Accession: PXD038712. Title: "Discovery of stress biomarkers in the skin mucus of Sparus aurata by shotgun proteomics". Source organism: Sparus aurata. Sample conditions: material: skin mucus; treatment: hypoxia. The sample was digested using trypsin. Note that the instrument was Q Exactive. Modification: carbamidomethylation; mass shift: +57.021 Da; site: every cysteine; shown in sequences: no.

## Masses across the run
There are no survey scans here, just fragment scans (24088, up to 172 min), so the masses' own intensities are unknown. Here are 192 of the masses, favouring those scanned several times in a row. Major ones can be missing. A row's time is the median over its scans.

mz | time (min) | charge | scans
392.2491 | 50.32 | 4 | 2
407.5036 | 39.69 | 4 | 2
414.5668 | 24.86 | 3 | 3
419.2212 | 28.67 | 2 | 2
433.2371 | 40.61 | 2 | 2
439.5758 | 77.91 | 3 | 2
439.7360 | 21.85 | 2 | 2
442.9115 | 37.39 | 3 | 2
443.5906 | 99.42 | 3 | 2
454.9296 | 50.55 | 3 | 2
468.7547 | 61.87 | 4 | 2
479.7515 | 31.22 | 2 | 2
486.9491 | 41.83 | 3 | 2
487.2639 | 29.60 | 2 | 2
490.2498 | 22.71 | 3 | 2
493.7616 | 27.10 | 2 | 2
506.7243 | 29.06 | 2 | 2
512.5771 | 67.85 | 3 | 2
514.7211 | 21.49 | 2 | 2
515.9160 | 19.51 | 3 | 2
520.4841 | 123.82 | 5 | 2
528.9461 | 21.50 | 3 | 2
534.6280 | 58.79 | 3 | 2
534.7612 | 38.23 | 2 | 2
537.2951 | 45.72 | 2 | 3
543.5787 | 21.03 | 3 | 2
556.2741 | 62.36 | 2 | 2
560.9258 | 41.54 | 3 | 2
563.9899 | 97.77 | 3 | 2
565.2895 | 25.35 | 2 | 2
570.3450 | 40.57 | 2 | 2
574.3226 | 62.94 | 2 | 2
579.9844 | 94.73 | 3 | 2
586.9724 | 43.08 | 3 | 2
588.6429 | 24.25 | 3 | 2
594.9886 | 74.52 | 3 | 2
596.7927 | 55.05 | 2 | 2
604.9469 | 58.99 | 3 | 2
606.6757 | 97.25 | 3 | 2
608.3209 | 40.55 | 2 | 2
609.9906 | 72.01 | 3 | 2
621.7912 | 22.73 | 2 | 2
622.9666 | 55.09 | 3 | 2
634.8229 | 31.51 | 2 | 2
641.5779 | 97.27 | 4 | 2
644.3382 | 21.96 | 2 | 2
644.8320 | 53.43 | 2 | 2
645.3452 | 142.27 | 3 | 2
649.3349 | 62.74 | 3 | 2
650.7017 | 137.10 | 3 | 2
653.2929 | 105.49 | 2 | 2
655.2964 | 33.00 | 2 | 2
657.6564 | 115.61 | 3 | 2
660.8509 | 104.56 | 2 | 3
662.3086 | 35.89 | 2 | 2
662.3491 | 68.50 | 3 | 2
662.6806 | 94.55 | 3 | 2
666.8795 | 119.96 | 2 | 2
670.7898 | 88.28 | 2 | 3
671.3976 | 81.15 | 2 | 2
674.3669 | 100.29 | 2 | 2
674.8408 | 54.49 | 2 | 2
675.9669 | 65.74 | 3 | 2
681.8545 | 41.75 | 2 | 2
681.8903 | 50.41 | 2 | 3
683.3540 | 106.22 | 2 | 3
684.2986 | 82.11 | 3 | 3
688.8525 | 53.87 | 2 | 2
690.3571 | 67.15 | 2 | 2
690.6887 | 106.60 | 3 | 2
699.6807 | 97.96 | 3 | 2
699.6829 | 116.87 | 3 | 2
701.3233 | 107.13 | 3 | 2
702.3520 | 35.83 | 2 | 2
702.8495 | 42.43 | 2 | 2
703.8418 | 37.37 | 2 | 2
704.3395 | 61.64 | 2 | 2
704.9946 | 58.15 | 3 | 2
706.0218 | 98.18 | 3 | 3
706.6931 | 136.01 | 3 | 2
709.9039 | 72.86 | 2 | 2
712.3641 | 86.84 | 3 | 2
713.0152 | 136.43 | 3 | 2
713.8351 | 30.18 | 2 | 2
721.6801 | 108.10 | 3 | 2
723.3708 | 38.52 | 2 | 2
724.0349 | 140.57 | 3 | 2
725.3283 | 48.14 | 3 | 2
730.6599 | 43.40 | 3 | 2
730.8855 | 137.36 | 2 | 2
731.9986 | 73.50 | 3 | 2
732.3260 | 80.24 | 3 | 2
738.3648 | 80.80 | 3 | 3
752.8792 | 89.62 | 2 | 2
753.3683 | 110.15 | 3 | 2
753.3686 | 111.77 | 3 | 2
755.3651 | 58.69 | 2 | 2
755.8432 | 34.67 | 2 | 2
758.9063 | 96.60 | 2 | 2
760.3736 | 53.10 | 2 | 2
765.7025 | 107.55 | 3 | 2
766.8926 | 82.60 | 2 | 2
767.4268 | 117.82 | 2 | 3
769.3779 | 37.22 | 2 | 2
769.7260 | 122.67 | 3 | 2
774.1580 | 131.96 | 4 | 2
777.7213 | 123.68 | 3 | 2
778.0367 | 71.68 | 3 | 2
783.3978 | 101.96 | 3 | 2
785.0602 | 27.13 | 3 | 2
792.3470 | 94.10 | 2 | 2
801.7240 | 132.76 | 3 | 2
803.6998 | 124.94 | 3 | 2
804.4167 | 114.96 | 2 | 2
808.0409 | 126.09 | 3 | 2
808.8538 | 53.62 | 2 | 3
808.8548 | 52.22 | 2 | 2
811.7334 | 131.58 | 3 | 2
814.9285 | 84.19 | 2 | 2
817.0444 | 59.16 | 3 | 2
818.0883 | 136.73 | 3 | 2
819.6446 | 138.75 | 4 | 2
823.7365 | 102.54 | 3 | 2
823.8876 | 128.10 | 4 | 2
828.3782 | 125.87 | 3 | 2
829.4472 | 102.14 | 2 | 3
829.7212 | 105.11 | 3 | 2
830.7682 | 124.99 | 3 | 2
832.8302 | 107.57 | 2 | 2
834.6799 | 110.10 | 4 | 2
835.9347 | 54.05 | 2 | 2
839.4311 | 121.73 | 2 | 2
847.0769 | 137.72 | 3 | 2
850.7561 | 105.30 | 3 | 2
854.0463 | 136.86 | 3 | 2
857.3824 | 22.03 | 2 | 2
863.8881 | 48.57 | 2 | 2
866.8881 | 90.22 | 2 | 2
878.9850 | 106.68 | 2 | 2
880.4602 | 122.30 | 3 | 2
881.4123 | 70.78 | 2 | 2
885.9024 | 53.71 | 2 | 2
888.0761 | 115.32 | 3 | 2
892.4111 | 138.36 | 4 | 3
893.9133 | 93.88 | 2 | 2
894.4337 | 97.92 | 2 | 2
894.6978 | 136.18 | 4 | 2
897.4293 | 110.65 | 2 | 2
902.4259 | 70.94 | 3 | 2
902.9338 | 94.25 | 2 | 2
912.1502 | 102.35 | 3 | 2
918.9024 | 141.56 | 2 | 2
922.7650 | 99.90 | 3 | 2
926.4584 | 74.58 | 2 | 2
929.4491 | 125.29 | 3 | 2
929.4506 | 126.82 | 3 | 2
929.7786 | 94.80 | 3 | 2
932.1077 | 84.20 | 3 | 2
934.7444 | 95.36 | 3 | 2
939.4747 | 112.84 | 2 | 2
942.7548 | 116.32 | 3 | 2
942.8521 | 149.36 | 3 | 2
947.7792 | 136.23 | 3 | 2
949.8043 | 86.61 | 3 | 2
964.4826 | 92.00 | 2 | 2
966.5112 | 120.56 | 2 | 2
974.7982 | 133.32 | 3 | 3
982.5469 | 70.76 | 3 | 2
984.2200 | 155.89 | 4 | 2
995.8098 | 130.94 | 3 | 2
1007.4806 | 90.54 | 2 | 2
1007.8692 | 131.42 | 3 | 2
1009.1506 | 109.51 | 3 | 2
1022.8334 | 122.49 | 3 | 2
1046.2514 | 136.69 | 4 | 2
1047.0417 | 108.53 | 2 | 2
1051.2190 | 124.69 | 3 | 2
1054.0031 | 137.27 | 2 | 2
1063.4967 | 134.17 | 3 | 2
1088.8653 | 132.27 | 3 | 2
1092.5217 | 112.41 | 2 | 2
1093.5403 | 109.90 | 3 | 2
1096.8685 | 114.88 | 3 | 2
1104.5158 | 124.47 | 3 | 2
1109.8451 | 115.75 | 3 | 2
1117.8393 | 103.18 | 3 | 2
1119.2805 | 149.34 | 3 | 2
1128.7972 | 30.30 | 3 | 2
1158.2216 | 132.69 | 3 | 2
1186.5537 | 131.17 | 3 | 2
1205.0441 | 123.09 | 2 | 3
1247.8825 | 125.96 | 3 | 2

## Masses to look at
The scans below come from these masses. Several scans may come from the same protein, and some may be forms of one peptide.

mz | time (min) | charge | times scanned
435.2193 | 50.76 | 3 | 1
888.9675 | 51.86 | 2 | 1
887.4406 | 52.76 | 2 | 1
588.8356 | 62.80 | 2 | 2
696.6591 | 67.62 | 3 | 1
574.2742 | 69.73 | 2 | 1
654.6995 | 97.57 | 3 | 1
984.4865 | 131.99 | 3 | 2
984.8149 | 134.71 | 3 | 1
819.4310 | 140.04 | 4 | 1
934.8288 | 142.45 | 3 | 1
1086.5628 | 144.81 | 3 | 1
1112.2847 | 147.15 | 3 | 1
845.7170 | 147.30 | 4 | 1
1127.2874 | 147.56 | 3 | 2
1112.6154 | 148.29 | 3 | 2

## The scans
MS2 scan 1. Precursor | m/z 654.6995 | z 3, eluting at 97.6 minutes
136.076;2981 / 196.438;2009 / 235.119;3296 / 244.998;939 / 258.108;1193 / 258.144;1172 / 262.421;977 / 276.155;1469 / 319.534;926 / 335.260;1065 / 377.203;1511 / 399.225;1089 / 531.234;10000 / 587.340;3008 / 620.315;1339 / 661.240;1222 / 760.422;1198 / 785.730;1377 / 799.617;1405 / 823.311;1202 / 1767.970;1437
Peptide candidates:
1) CRVDPHTGLLLLPITEK: probable, 90%
Source protein: Desmoplakin b (LOC115591463, A0A671W225)
Marked peaks: 235.119 is int. PH, 258.144 is y2-H2O, 276.155 is y2, 377.203 is y3, 531.234 is b4, 587.340 is y5

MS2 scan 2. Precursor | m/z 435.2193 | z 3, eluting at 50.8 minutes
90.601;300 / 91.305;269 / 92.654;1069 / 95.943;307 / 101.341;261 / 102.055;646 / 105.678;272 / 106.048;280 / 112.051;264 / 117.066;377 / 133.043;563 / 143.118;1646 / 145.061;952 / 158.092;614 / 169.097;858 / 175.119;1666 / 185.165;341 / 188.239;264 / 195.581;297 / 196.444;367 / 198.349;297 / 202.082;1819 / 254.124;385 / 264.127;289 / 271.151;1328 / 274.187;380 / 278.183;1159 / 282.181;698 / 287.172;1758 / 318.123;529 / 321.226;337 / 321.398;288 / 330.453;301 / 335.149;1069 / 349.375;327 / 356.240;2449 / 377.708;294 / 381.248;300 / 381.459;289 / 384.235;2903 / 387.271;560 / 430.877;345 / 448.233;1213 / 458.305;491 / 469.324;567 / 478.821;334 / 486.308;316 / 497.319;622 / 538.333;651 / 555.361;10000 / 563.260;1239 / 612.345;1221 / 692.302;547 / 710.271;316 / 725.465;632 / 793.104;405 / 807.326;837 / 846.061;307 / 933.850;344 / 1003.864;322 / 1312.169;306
Peptide candidates:
1) RNLLDEDLCR: confident, 99%
Source protein: Desmoplakin b (LOC115591463, A0A671W225)
Marked peaks: 102.055 is E immonium, 133.043 is C(cam) immonium, 158.092 is y1-NH3, 175.119 is y1, 254.124 is b2-NH3, 271.151 is b2, 318.123 is y2-NH3, 335.149 is y2, 356.240 is a3, 384.235 is b3, 448.233 is y3, 469.324 is a4, 497.319 is b4, 563.260 is y4, 612.345 is b5, 692.302 is y5, 807.326 is y6

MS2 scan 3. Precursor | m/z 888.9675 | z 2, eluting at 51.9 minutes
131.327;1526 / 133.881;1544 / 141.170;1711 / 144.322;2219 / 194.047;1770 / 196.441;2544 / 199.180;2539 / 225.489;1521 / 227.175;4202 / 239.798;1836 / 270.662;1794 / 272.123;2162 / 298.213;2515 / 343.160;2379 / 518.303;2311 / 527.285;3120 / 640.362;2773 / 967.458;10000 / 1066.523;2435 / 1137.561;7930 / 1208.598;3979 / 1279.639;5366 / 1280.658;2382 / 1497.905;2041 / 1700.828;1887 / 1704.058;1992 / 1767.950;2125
Peptide candidates:
1) LLAAEAAAVGYNDRSAGK: probable, 90%
Source protein: Desmoplakin b (LOC115591463, A0A671W225)
Marked peaks: 199.180 is a2, 227.175 is b2, 272.123 is int. AAE, 298.213 is b3, 343.160 is int. AAEA, 518.303 is y5, 640.362 is b7, 967.458 is y9, 1066.523 is y10, 1137.561 is y11, 1208.598 is y12, 1279.639 is y13

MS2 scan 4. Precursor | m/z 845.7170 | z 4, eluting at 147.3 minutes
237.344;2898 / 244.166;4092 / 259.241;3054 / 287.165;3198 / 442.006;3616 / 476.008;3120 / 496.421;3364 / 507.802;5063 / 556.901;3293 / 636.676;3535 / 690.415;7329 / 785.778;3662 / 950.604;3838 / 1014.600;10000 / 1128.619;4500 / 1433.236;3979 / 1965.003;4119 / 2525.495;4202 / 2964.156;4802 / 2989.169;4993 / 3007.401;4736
Peptide candidates:
1) GLIDETTGLRLLQAQDSVGGILDPNLSVFLPK: possible, 60%
Source protein: Desmoplakin b (LOC115591463, A0A671W225), if the peptide is right
Marked peaks: 244.166 is y2, 507.802 is y9^2+, 690.415 is y6, 1014.600 is y9

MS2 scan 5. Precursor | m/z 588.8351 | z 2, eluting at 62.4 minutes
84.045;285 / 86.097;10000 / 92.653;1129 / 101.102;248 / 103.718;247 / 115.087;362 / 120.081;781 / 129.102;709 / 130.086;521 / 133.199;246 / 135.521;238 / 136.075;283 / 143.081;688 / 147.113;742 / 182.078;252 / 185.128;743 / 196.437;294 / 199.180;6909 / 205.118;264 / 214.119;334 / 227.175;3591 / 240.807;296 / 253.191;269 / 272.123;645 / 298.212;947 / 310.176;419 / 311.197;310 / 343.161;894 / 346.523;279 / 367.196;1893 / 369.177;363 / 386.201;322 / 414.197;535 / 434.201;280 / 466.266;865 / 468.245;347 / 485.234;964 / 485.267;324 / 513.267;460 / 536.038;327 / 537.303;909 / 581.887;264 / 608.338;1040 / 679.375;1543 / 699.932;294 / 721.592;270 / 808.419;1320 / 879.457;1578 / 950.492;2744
Peptide candidates:
1) LLAAEAAAVGYK: confident, 99%
Source protein: Desmoplakin b (LOC115591463, A0A671W225)
Marked peaks: 84.045 is E-H2O immonium, 86.097 is L/I immonium, 115.087 is int. AA-CO, 129.102 is y1-H2O, 130.086 is y1-NH3, 136.075 is Y immonium, 143.081 is int. AA, 147.113 is y1, 185.128 is int. LA, 199.180 is a2, 214.119 is int. AAA, 227.175 is b2, 272.123 is int. AAE, 298.212 is b3, 310.176 is y2, 343.161 is int. AAEA, 367.196 is y3, 466.266 is y4, 537.303 is y5, 608.338 is y6, 679.375 is y7, 808.419 is y8, 879.457 is y9, 950.492 is y10

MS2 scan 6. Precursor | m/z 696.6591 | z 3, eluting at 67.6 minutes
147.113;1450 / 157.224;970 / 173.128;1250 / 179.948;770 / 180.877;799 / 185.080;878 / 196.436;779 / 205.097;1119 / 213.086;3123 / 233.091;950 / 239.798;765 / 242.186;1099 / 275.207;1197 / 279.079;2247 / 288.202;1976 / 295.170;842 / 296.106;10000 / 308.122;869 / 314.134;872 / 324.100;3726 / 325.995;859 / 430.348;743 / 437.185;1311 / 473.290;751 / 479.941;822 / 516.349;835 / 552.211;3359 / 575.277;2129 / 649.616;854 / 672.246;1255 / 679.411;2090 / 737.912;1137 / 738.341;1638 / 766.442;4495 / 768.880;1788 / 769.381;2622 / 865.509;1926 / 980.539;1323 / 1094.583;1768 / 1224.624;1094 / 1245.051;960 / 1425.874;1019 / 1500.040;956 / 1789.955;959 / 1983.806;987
Peptide candidates:
1) CYLDPDTENDVSYGALKK: confident, 99%
Source protein: Desmoplakin b (LOC115591463, A0A671W225)
Marked peaks: 147.113 is y1, 213.086 is int. DP, 242.186 is int. LK, 275.207 is y2, 296.106 is a2, 308.122 is int. SYG, 314.134 is int. PDT, 324.100 is b2, 437.185 is b3, 516.349 is y5, 552.211 is b4, 672.246 is int. PDTEND, 679.411 is y6, 766.442 is y7, 768.880 is y14^2+, 769.381 is y14^2+ M+1, 865.509 is y8, 980.539 is y9, 1094.583 is y10

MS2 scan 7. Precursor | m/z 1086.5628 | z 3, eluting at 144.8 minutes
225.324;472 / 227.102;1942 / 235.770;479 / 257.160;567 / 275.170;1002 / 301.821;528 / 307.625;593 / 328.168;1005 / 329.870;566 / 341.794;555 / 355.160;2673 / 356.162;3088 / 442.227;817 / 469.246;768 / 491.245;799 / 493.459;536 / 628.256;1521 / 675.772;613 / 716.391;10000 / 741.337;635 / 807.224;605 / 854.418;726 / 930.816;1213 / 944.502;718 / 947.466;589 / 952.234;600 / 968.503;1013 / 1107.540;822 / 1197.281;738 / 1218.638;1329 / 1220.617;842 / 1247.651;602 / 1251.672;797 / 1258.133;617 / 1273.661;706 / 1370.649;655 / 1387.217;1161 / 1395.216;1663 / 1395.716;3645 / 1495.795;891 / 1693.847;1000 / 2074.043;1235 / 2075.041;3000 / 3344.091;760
Peptide candidates:
1) (-17.03)-QMLLPEQSADLLLEAQAATGHIIDPKTDQK: probable, 90%
Source protein: Desmoplakin b (LOC115591463, A0A671W225)
Marked peaks: 257.160 is y2-H2O, 275.170 is y2, 328.168 is a3, 355.160 is int. PEQ, 356.162 is b3, 442.227 is int. LEAQ, 469.246 is b4, 491.245 is y4, 628.256 is int. PEQSAD, 716.391 is y6, 944.502 is y8, 968.503 is y18^2+, 1251.672 is y11, 1273.661 is y24-NH3^2+, 1395.216 is y26^2+, 1395.716 is y26^2+ M+1

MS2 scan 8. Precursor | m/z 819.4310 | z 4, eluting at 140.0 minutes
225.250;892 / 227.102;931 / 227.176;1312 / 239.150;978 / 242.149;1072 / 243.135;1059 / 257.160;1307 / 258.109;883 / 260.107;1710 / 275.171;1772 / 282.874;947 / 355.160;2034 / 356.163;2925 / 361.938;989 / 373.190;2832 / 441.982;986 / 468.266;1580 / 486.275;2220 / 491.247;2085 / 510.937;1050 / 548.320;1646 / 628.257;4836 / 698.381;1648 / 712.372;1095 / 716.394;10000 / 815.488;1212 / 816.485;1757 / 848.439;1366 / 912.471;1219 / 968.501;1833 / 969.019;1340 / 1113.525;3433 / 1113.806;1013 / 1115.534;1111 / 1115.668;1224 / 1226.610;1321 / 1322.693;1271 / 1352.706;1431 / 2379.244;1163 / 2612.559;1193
Compared with scan 7, the neutral mass is about 17.03 Da heavier. The peaks in common include that scan's y2, y4 and y6. Moved by the same mass: scan 7's b3 to 373.190, b4 to 486.275.
Peptide candidates:
1) QMLLPEQSADLLLEAQAATGHIIDPKTDQK: probable, 90%
Source protein: Desmoplakin b (LOC115591463, A0A671W225)
Marked peaks: 227.102 is int. PE, 227.176 is int. LL, 243.135 is int. LE, 257.160 is y2-H2O, 258.109 is int. EQ, 260.107 is b2, 275.171 is y2, 355.160 is int. PEQ, 356.163 is b3-NH3, 373.190 is b3, 468.266 is b4-H2O, 486.275 is b4, 491.247 is y4, 628.257 is int. PEQSAD, 698.381 is y6-H2O, 712.372 is b6, 716.394 is y6, 1113.525 is b10, 1226.610 is b11, 1352.706 is y12

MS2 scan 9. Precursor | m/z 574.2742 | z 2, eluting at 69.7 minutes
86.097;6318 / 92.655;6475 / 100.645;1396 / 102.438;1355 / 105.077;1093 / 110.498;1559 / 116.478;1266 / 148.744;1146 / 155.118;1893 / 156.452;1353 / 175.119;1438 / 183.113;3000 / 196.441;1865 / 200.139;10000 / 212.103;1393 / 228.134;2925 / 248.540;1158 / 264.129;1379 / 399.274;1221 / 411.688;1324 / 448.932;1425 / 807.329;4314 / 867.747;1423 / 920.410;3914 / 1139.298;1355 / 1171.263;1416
Compared with scan 2, the neutral mass is about 156.10 Da lighter. Shared peaks include scan 2's y1 and y6. Moved by the same mass: scan 2's b3 to 228.134 (b2 here).
Peptide candidates:
1) NLLDEDLCR: probable, 90%
Source protein: Desmoplakin b (LOC115591463, A0A671W225)
Marked peaks: 86.097 is L/I immonium, 175.119 is y1, 200.139 is a2, 228.134 is b2, 807.329 is y6, 920.410 is y7

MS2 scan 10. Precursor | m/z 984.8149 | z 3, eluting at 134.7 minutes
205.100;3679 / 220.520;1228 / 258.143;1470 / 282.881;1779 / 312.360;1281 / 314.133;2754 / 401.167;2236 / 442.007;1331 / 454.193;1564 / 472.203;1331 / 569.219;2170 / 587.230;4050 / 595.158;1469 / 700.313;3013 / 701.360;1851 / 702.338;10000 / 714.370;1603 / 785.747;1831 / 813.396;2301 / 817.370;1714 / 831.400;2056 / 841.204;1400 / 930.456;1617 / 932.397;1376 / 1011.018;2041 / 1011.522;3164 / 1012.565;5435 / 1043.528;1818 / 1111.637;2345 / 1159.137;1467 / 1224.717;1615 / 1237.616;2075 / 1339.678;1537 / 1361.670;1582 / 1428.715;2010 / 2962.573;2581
Peptide candidates:
1) TMPTDSADLLLDAQAATGHIIDPTNN(+0.98)QK: unlikely, 35%
2) TMPTDSADLLLDAQAATGHIIDPTN(+0.98)NQK: unlikely, 20%
3) TMPTDSADLLLDAQAATGHIIDPTNNQ(+0.98)K: unlikely, 5%
Source protein: Desmoplakin b (LOC115591463, A0A671W225), if the peptide is right
Marked peaks, taking the likeliest candidate: 205.100 is a2, 258.143 is y2-NH3, 314.133 is int. PTD, 401.167 is int. PTDS, 472.203 is int. PTDSA, 587.230 is int. PTDSAD, 702.338 is y6, 817.370 is y7, 831.400 is y16-H2O^2+, 930.456 is y8, 932.397 is b9, 1011.018 is y19^2+, 1011.522 is y19^2+ M+1, 1043.528 is y9, 1237.616 is y11

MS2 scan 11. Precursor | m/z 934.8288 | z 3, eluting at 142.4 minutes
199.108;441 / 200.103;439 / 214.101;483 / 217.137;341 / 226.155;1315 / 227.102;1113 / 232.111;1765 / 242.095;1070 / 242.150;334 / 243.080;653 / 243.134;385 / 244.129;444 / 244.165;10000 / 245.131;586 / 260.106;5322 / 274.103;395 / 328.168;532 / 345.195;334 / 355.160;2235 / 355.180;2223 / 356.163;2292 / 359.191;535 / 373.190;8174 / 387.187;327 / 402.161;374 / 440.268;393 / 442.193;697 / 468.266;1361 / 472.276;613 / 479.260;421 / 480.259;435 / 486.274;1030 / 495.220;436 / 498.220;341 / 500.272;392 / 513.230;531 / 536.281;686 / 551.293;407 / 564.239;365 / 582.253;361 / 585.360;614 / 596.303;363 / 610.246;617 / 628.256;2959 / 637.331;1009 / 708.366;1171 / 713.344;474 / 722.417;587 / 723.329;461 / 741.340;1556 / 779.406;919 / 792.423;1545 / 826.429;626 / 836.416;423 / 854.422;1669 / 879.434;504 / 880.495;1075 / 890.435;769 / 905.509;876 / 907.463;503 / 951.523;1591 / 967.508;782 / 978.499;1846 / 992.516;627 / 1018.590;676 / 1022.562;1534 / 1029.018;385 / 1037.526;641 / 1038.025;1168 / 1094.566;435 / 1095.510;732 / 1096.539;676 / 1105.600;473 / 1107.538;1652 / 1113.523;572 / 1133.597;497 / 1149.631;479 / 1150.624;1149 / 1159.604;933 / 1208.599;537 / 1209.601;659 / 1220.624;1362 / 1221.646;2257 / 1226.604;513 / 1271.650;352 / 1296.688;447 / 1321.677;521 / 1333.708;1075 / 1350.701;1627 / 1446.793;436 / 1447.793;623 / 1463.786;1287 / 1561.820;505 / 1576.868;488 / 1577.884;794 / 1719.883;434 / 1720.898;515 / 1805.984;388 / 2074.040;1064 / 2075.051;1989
Relative to scan 8, the neutral mass is about 472.23 Da lighter. Shared peaks include scan 8's b2, b3, b4, b10 and b11. Moved by the same mass: that scan's y6 to 244.165 (y2 here), y12 to 880.495 (y8 here).
Peptide candidates:
1) QMLLPEQSADLLLEAQAATGHIIDPK: confident, 99%
Source protein: Desmoplakin b (LOC115591463, A0A671W225)
Marked peaks: 199.108 is int. PE-CO, 200.103 is int. AQ, 217.137 is int. ML-CO, 226.155 is y2-H2O, 227.102 is int. PE, 232.111 is a2, 242.095 is b2-H2O, 243.080 is b2-NH3, 243.134 is int. LE, 244.129 is int. AAT, 244.165 is y2, 245.131 is int. ML, 260.106 is b2, 274.103 is int. SAD, 345.195 is a3, 355.160 is int. PEQ, 355.180 is b3-H2O, 356.163 is b3-NH3, 359.191 is y3, 373.190 is b3, 387.187 is int. SADL, 402.161 is int. QSAD, 442.193 is int. PEQS, 468.266 is b4-H2O, 472.276 is y4, 479.260 is int. HIID, 486.274 is b4, 513.230 is int. PEQSA, 585.360 is y5, 628.256 is int. PEQSAD, 722.417 is y6, 880.495 is y8, 951.523 is y9, 1022.562 is y10, 1095.510 is b10-H2O, 1113.523 is b10, 1133.597 is y11-NH3, 1150.624 is y11, 1208.599 is b11-H2O, 1209.601 is b11-H2O M+1, 1226.604 is b11, 1271.650 is b24-NH3^2+, 1321.677 is b12-H2O, 1350.701 is y13, 1463.786 is y14, 1576.868 is y15, 1577.884 is y15 M+1

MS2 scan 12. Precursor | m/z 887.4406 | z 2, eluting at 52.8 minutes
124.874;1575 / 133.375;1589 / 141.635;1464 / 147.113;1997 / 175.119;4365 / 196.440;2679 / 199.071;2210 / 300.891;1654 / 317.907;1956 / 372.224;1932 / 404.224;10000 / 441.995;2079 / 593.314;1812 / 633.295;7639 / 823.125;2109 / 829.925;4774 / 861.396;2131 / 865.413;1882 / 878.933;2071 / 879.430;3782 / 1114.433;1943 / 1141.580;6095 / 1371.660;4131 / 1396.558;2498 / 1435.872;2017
Peptide candidates:
1) DTAIERNLIDNDTQR: probable, 90%
Source protein: Desmoplakin b (LOC115591463, A0A671W225)
Marked peaks: 175.119 is y1, 199.071 is b2-H2O, 404.224 is y3, 633.295 is y5, 829.925 is y14^2+, 878.933 is prec-NH3^2+, 879.430 is prec-NH3^2+ M+1, 1141.580 is b10

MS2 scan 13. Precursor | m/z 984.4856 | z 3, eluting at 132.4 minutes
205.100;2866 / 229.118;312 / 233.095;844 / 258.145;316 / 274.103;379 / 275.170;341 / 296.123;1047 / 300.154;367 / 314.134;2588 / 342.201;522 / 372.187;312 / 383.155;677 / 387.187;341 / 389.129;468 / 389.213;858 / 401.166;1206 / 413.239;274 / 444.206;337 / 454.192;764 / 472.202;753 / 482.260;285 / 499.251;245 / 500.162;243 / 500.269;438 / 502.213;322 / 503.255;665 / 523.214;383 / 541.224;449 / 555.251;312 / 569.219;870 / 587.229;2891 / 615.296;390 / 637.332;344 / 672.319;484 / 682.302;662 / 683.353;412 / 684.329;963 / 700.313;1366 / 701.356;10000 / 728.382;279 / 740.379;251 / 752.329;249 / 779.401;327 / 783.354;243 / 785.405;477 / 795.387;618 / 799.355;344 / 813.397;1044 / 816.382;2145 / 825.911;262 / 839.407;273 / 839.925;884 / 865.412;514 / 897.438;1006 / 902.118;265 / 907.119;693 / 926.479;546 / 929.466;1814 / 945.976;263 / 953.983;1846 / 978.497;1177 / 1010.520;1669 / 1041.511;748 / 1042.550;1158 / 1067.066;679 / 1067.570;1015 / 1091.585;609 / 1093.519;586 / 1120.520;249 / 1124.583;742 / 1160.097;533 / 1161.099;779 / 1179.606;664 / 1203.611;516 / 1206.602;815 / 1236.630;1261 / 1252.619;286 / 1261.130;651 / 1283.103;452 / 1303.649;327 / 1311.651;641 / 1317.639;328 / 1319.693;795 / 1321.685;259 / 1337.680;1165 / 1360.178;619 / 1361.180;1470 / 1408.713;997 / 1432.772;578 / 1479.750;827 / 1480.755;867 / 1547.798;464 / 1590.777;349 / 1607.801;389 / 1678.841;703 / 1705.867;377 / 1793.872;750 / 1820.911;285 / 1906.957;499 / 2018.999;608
Peptide candidates:
1) TMPTDSADLLLDAQAATGHIIDPTNNQK: confident, 99%
Source protein: Desmoplakin b (LOC115591463, A0A671W225)
Marked peaks: 205.100 is a2, 229.118 is int. DL, 233.095 is b2, 258.145 is y2-NH3, 274.103 is int. DSA, 275.170 is y2, 296.123 is int. PTD-H2O, 300.154 is int. ADL, 314.134 is int. PTD, 342.201 is int. DLL, 372.187 is y3-NH3, 387.187 is int. SADL, 389.129 is int. DSAD, 389.213 is y3, 401.166 is int. PTDS, 413.239 is int. ADLL, 472.202 is int. PTDSA, 503.255 is y4, 555.251 is int. PTNNQ, 587.229 is int. PTDSAD, 684.329 is y6-NH3, 701.356 is y6, 740.379 is y14^2+, 799.355 is y7-NH3, 816.382 is y7, 839.925 is y16^2+, 897.438 is y17^2+, 907.119 is y26^3+, 929.466 is y8, 953.983 is y18^2+, 1010.520 is y19^2+, 1042.550 is y9, 1067.066 is y20^2+, 1067.570 is y20^2+ M+1, 1124.583 is y21^2+, 1160.097 is y22^2+, 1179.606 is y10, 1203.611 is y23^2+, 1236.630 is y11, 1252.619 is y24-NH3^2+, 1261.130 is y24^2+, 1311.651 is y25^2+, 1337.680 is y12, 1360.178 is y26^2+, 1408.713 is y13, 1479.750 is y14, 1480.755 is y14 M+1, 1590.777 is y15-NH3, 1607.801 is y15, 1678.841 is y16, 1793.872 is y17, 1906.957 is y18

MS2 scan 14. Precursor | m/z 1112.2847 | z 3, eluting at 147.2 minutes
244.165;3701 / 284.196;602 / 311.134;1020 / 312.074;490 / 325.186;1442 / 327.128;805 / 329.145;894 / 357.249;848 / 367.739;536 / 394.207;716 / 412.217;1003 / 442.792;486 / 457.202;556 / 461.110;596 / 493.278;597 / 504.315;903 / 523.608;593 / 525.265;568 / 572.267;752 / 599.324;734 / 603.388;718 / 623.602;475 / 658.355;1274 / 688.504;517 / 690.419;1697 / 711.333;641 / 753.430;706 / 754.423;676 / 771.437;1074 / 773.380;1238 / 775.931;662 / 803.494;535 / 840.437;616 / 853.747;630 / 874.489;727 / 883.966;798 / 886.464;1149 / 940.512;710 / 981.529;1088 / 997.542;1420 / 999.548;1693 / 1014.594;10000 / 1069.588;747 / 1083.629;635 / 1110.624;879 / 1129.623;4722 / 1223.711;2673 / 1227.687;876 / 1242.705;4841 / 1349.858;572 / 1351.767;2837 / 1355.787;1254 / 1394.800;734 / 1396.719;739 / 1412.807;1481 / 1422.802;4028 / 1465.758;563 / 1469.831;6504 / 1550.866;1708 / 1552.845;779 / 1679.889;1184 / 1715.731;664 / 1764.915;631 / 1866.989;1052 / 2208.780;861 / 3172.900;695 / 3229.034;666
Peptide candidates:
1) GLIDGTNGLRLLQAQESVGGILDPNLSVFLPK: confident, 99%
Source protein: Desmoplakin b (LOC115591463, A0A671W225)
Marked peaks: 244.165 is y2, 284.196 is b3, 311.134 is int. AQE-H2O, 325.186 is int. PNL, 327.128 is int. DPN, 329.145 is int. AQE, 357.249 is y3, 412.217 is int. PNLS, 457.202 is int. QAQE, 504.315 is y4, 603.388 is y5, 658.355 is int. PNLSVF, 690.419 is y6, 711.333 is b8-NH3, 775.931 is b15^2+, 803.494 is y7, 883.966 is b17^2+, 981.529 is b20-H2O^2+, 997.542 is b10, 1014.594 is y9, 1110.624 is b11, 1129.623 is y10, 1223.711 is b12, 1242.705 is y11, 1351.767 is b13, 1355.787 is y12, 1394.800 is y13-H2O, 1412.807 is y13, 1422.802 is b14, 1469.831 is y14, 1550.866 is b15, 1679.889 is b16

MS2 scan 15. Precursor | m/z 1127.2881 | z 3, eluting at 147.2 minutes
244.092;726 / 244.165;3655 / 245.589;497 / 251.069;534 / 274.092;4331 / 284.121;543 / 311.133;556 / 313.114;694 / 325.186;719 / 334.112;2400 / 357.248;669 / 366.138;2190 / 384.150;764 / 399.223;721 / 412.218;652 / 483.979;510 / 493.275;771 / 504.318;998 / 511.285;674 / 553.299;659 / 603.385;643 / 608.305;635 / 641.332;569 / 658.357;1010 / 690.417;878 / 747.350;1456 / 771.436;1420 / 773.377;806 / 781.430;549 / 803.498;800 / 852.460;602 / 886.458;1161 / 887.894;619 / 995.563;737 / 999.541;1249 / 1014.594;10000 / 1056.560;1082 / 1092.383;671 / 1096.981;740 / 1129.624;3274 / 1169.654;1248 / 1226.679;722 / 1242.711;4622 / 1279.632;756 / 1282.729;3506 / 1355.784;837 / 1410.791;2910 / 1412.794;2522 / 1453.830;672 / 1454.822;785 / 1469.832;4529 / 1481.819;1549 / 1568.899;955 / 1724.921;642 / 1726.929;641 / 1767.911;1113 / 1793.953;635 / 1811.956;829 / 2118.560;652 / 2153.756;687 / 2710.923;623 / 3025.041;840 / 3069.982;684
Peptide candidates:
1) GLIDETTGLRLLQAQDSVGGILDPNLSVFLPK: confident, 99%
Source protein: Desmoplakin b (LOC115591463, A0A671W225)
Marked peaks: 244.092 is int. QD, 244.165 is y2, 325.186 is int. PNL, 357.248 is y3, 399.223 is b4, 412.218 is int. PNLS, 504.318 is y4, 511.285 is int. PNLSV, 603.385 is y5, 658.357 is int. PNLSVF, 690.417 is y6, 803.498 is y7, 1014.594 is y9, 1056.560 is b10, 1129.624 is y10, 1169.654 is b11, 1242.711 is y11, 1282.729 is b12, 1355.784 is y12, 1410.791 is b13, 1412.794 is y13, 1453.830 is a14, 1454.822 is a14 M+1, 1469.832 is y14, 1481.819 is b14, 1568.899 is y15, 1724.921 is b16, 1793.953 is b17-H2O, 1811.956 is b17

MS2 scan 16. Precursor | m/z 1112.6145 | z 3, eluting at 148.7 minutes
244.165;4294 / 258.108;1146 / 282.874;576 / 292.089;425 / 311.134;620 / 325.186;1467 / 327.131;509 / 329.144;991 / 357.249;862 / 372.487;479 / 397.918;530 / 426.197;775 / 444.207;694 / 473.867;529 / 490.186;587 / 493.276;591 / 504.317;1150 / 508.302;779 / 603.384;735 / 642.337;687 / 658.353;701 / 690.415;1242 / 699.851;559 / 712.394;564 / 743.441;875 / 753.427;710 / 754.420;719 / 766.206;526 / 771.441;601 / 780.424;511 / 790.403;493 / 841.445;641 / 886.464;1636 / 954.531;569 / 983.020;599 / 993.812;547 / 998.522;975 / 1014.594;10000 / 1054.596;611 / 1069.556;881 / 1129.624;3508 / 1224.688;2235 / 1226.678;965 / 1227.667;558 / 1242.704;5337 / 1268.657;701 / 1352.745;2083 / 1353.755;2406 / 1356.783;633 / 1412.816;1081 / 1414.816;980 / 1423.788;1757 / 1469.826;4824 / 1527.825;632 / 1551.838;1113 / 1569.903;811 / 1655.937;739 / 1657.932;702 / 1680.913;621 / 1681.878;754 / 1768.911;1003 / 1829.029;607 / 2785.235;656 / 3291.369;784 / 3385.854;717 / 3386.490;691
Against scan 14, this peptide measures about 0.99 Da heavier. Recurring here: scan 14's y4, y5, y6, y9, y10, y11, y13 and y14. Shifted by that mass: scan 14's b10 to 998.522, b12 to 1224.688, b13 to 1352.745, b14 to 1423.788, b15 to 1551.838.
Peptide candidates:
1) GLIDGTN(+0.98)GLRLLQAQESVGGILDPNLSVFLPK: probable, 85%
Source protein: Desmoplakin b (LOC115591463, A0A671W225)
Marked peaks: 244.165 is y2, 258.108 is int. QE, 311.134 is int. AQE-H2O, 325.186 is int. PNL, 327.131 is int. DPN, 329.144 is int. AQE, 357.249 is y3, 444.207 is int. QESV, 504.317 is y4, 603.384 is y5, 658.353 is int. PNLSVF, 690.415 is y6, 712.394 is b14^2+, 998.522 is b10, 1014.594 is y9, 1129.624 is y10, 1224.688 is b12, 1242.704 is y11, 1352.745 is b13, 1353.755 is b13 M+1, 1412.816 is y13, 1423.788 is b14, 1469.826 is y14, 1551.838 is b15, 1655.937 is y16

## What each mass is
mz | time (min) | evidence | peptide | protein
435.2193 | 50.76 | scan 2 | RNLLDEDLCR | Desmoplakin b (A0A671W225)
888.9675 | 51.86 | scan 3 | LLAAEAAAVGYNDRSAGK | Desmoplakin b (A0A671W225)
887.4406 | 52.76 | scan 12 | DTAIERNLIDNDTQR | Desmoplakin b (A0A671W225)
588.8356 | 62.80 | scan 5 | LLAAEAAAVGYK | Desmoplakin b (A0A671W225)
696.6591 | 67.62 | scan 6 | CYLDPDTENDVSYGALKK | Desmoplakin b (A0A671W225)
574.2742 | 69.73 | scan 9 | NLLDEDLCR | Desmoplakin b (A0A671W225)
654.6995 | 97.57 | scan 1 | CRVDPHTGLLLLPITEK | Desmoplakin b (A0A671W225)
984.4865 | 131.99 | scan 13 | TMPTDSADLLLDAQAATGHIIDPTNNQK | Desmoplakin b (A0A671W225)
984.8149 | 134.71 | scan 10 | TMPTDSADLLLDAQAATGHIIDPTNN(+0.98)QK (only a guess) | Desmoplakin b (A0A671W225), if the peptide is right
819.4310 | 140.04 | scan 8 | QMLLPEQSADLLLEAQAATGHIIDPKTDQK | Desmoplakin b (A0A671W225)
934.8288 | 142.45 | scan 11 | QMLLPEQSADLLLEAQAATGHIIDPK | Desmoplakin b (A0A671W225)
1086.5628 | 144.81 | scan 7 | (-17.03)-QMLLPEQSADLLLEAQAATGHIIDPKTDQK | Desmoplakin b (A0A671W225)
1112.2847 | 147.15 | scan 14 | GLIDGTNGLRLLQAQESVGGILDPNLSVFLPK | Desmoplakin b (A0A671W225)
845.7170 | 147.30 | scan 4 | GLIDETTGLRLLQAQDSVGGILDPNLSVFLPK (uncertain) | Desmoplakin b (A0A671W225), if the peptide is right
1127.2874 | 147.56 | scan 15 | GLIDETTGLRLLQAQDSVGGILDPNLSVFLPK | Desmoplakin b (A0A671W225)
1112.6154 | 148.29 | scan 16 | GLIDGTN(+0.98)GLRLLQAQESVGGILDPNLSVFLPK | Desmoplakin b (A0A671W225)

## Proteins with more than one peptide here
- Scans 1, 2, 3, 5, 6, 7, 8, 9, 11, 12, 13, 14, 15 and 16: 12 peptides of Desmoplakin b (LOC115591463, A0A671W225). These scans cover residues 1636-1650, 1677-1693, 1819-1830, 1847-1878, 1901-1918, 2090-2121, 2258-2285, 2370-2379, 2499-2528 and 2548-2565 of its 4676 residues. Scans 4 and 10 may belong here too.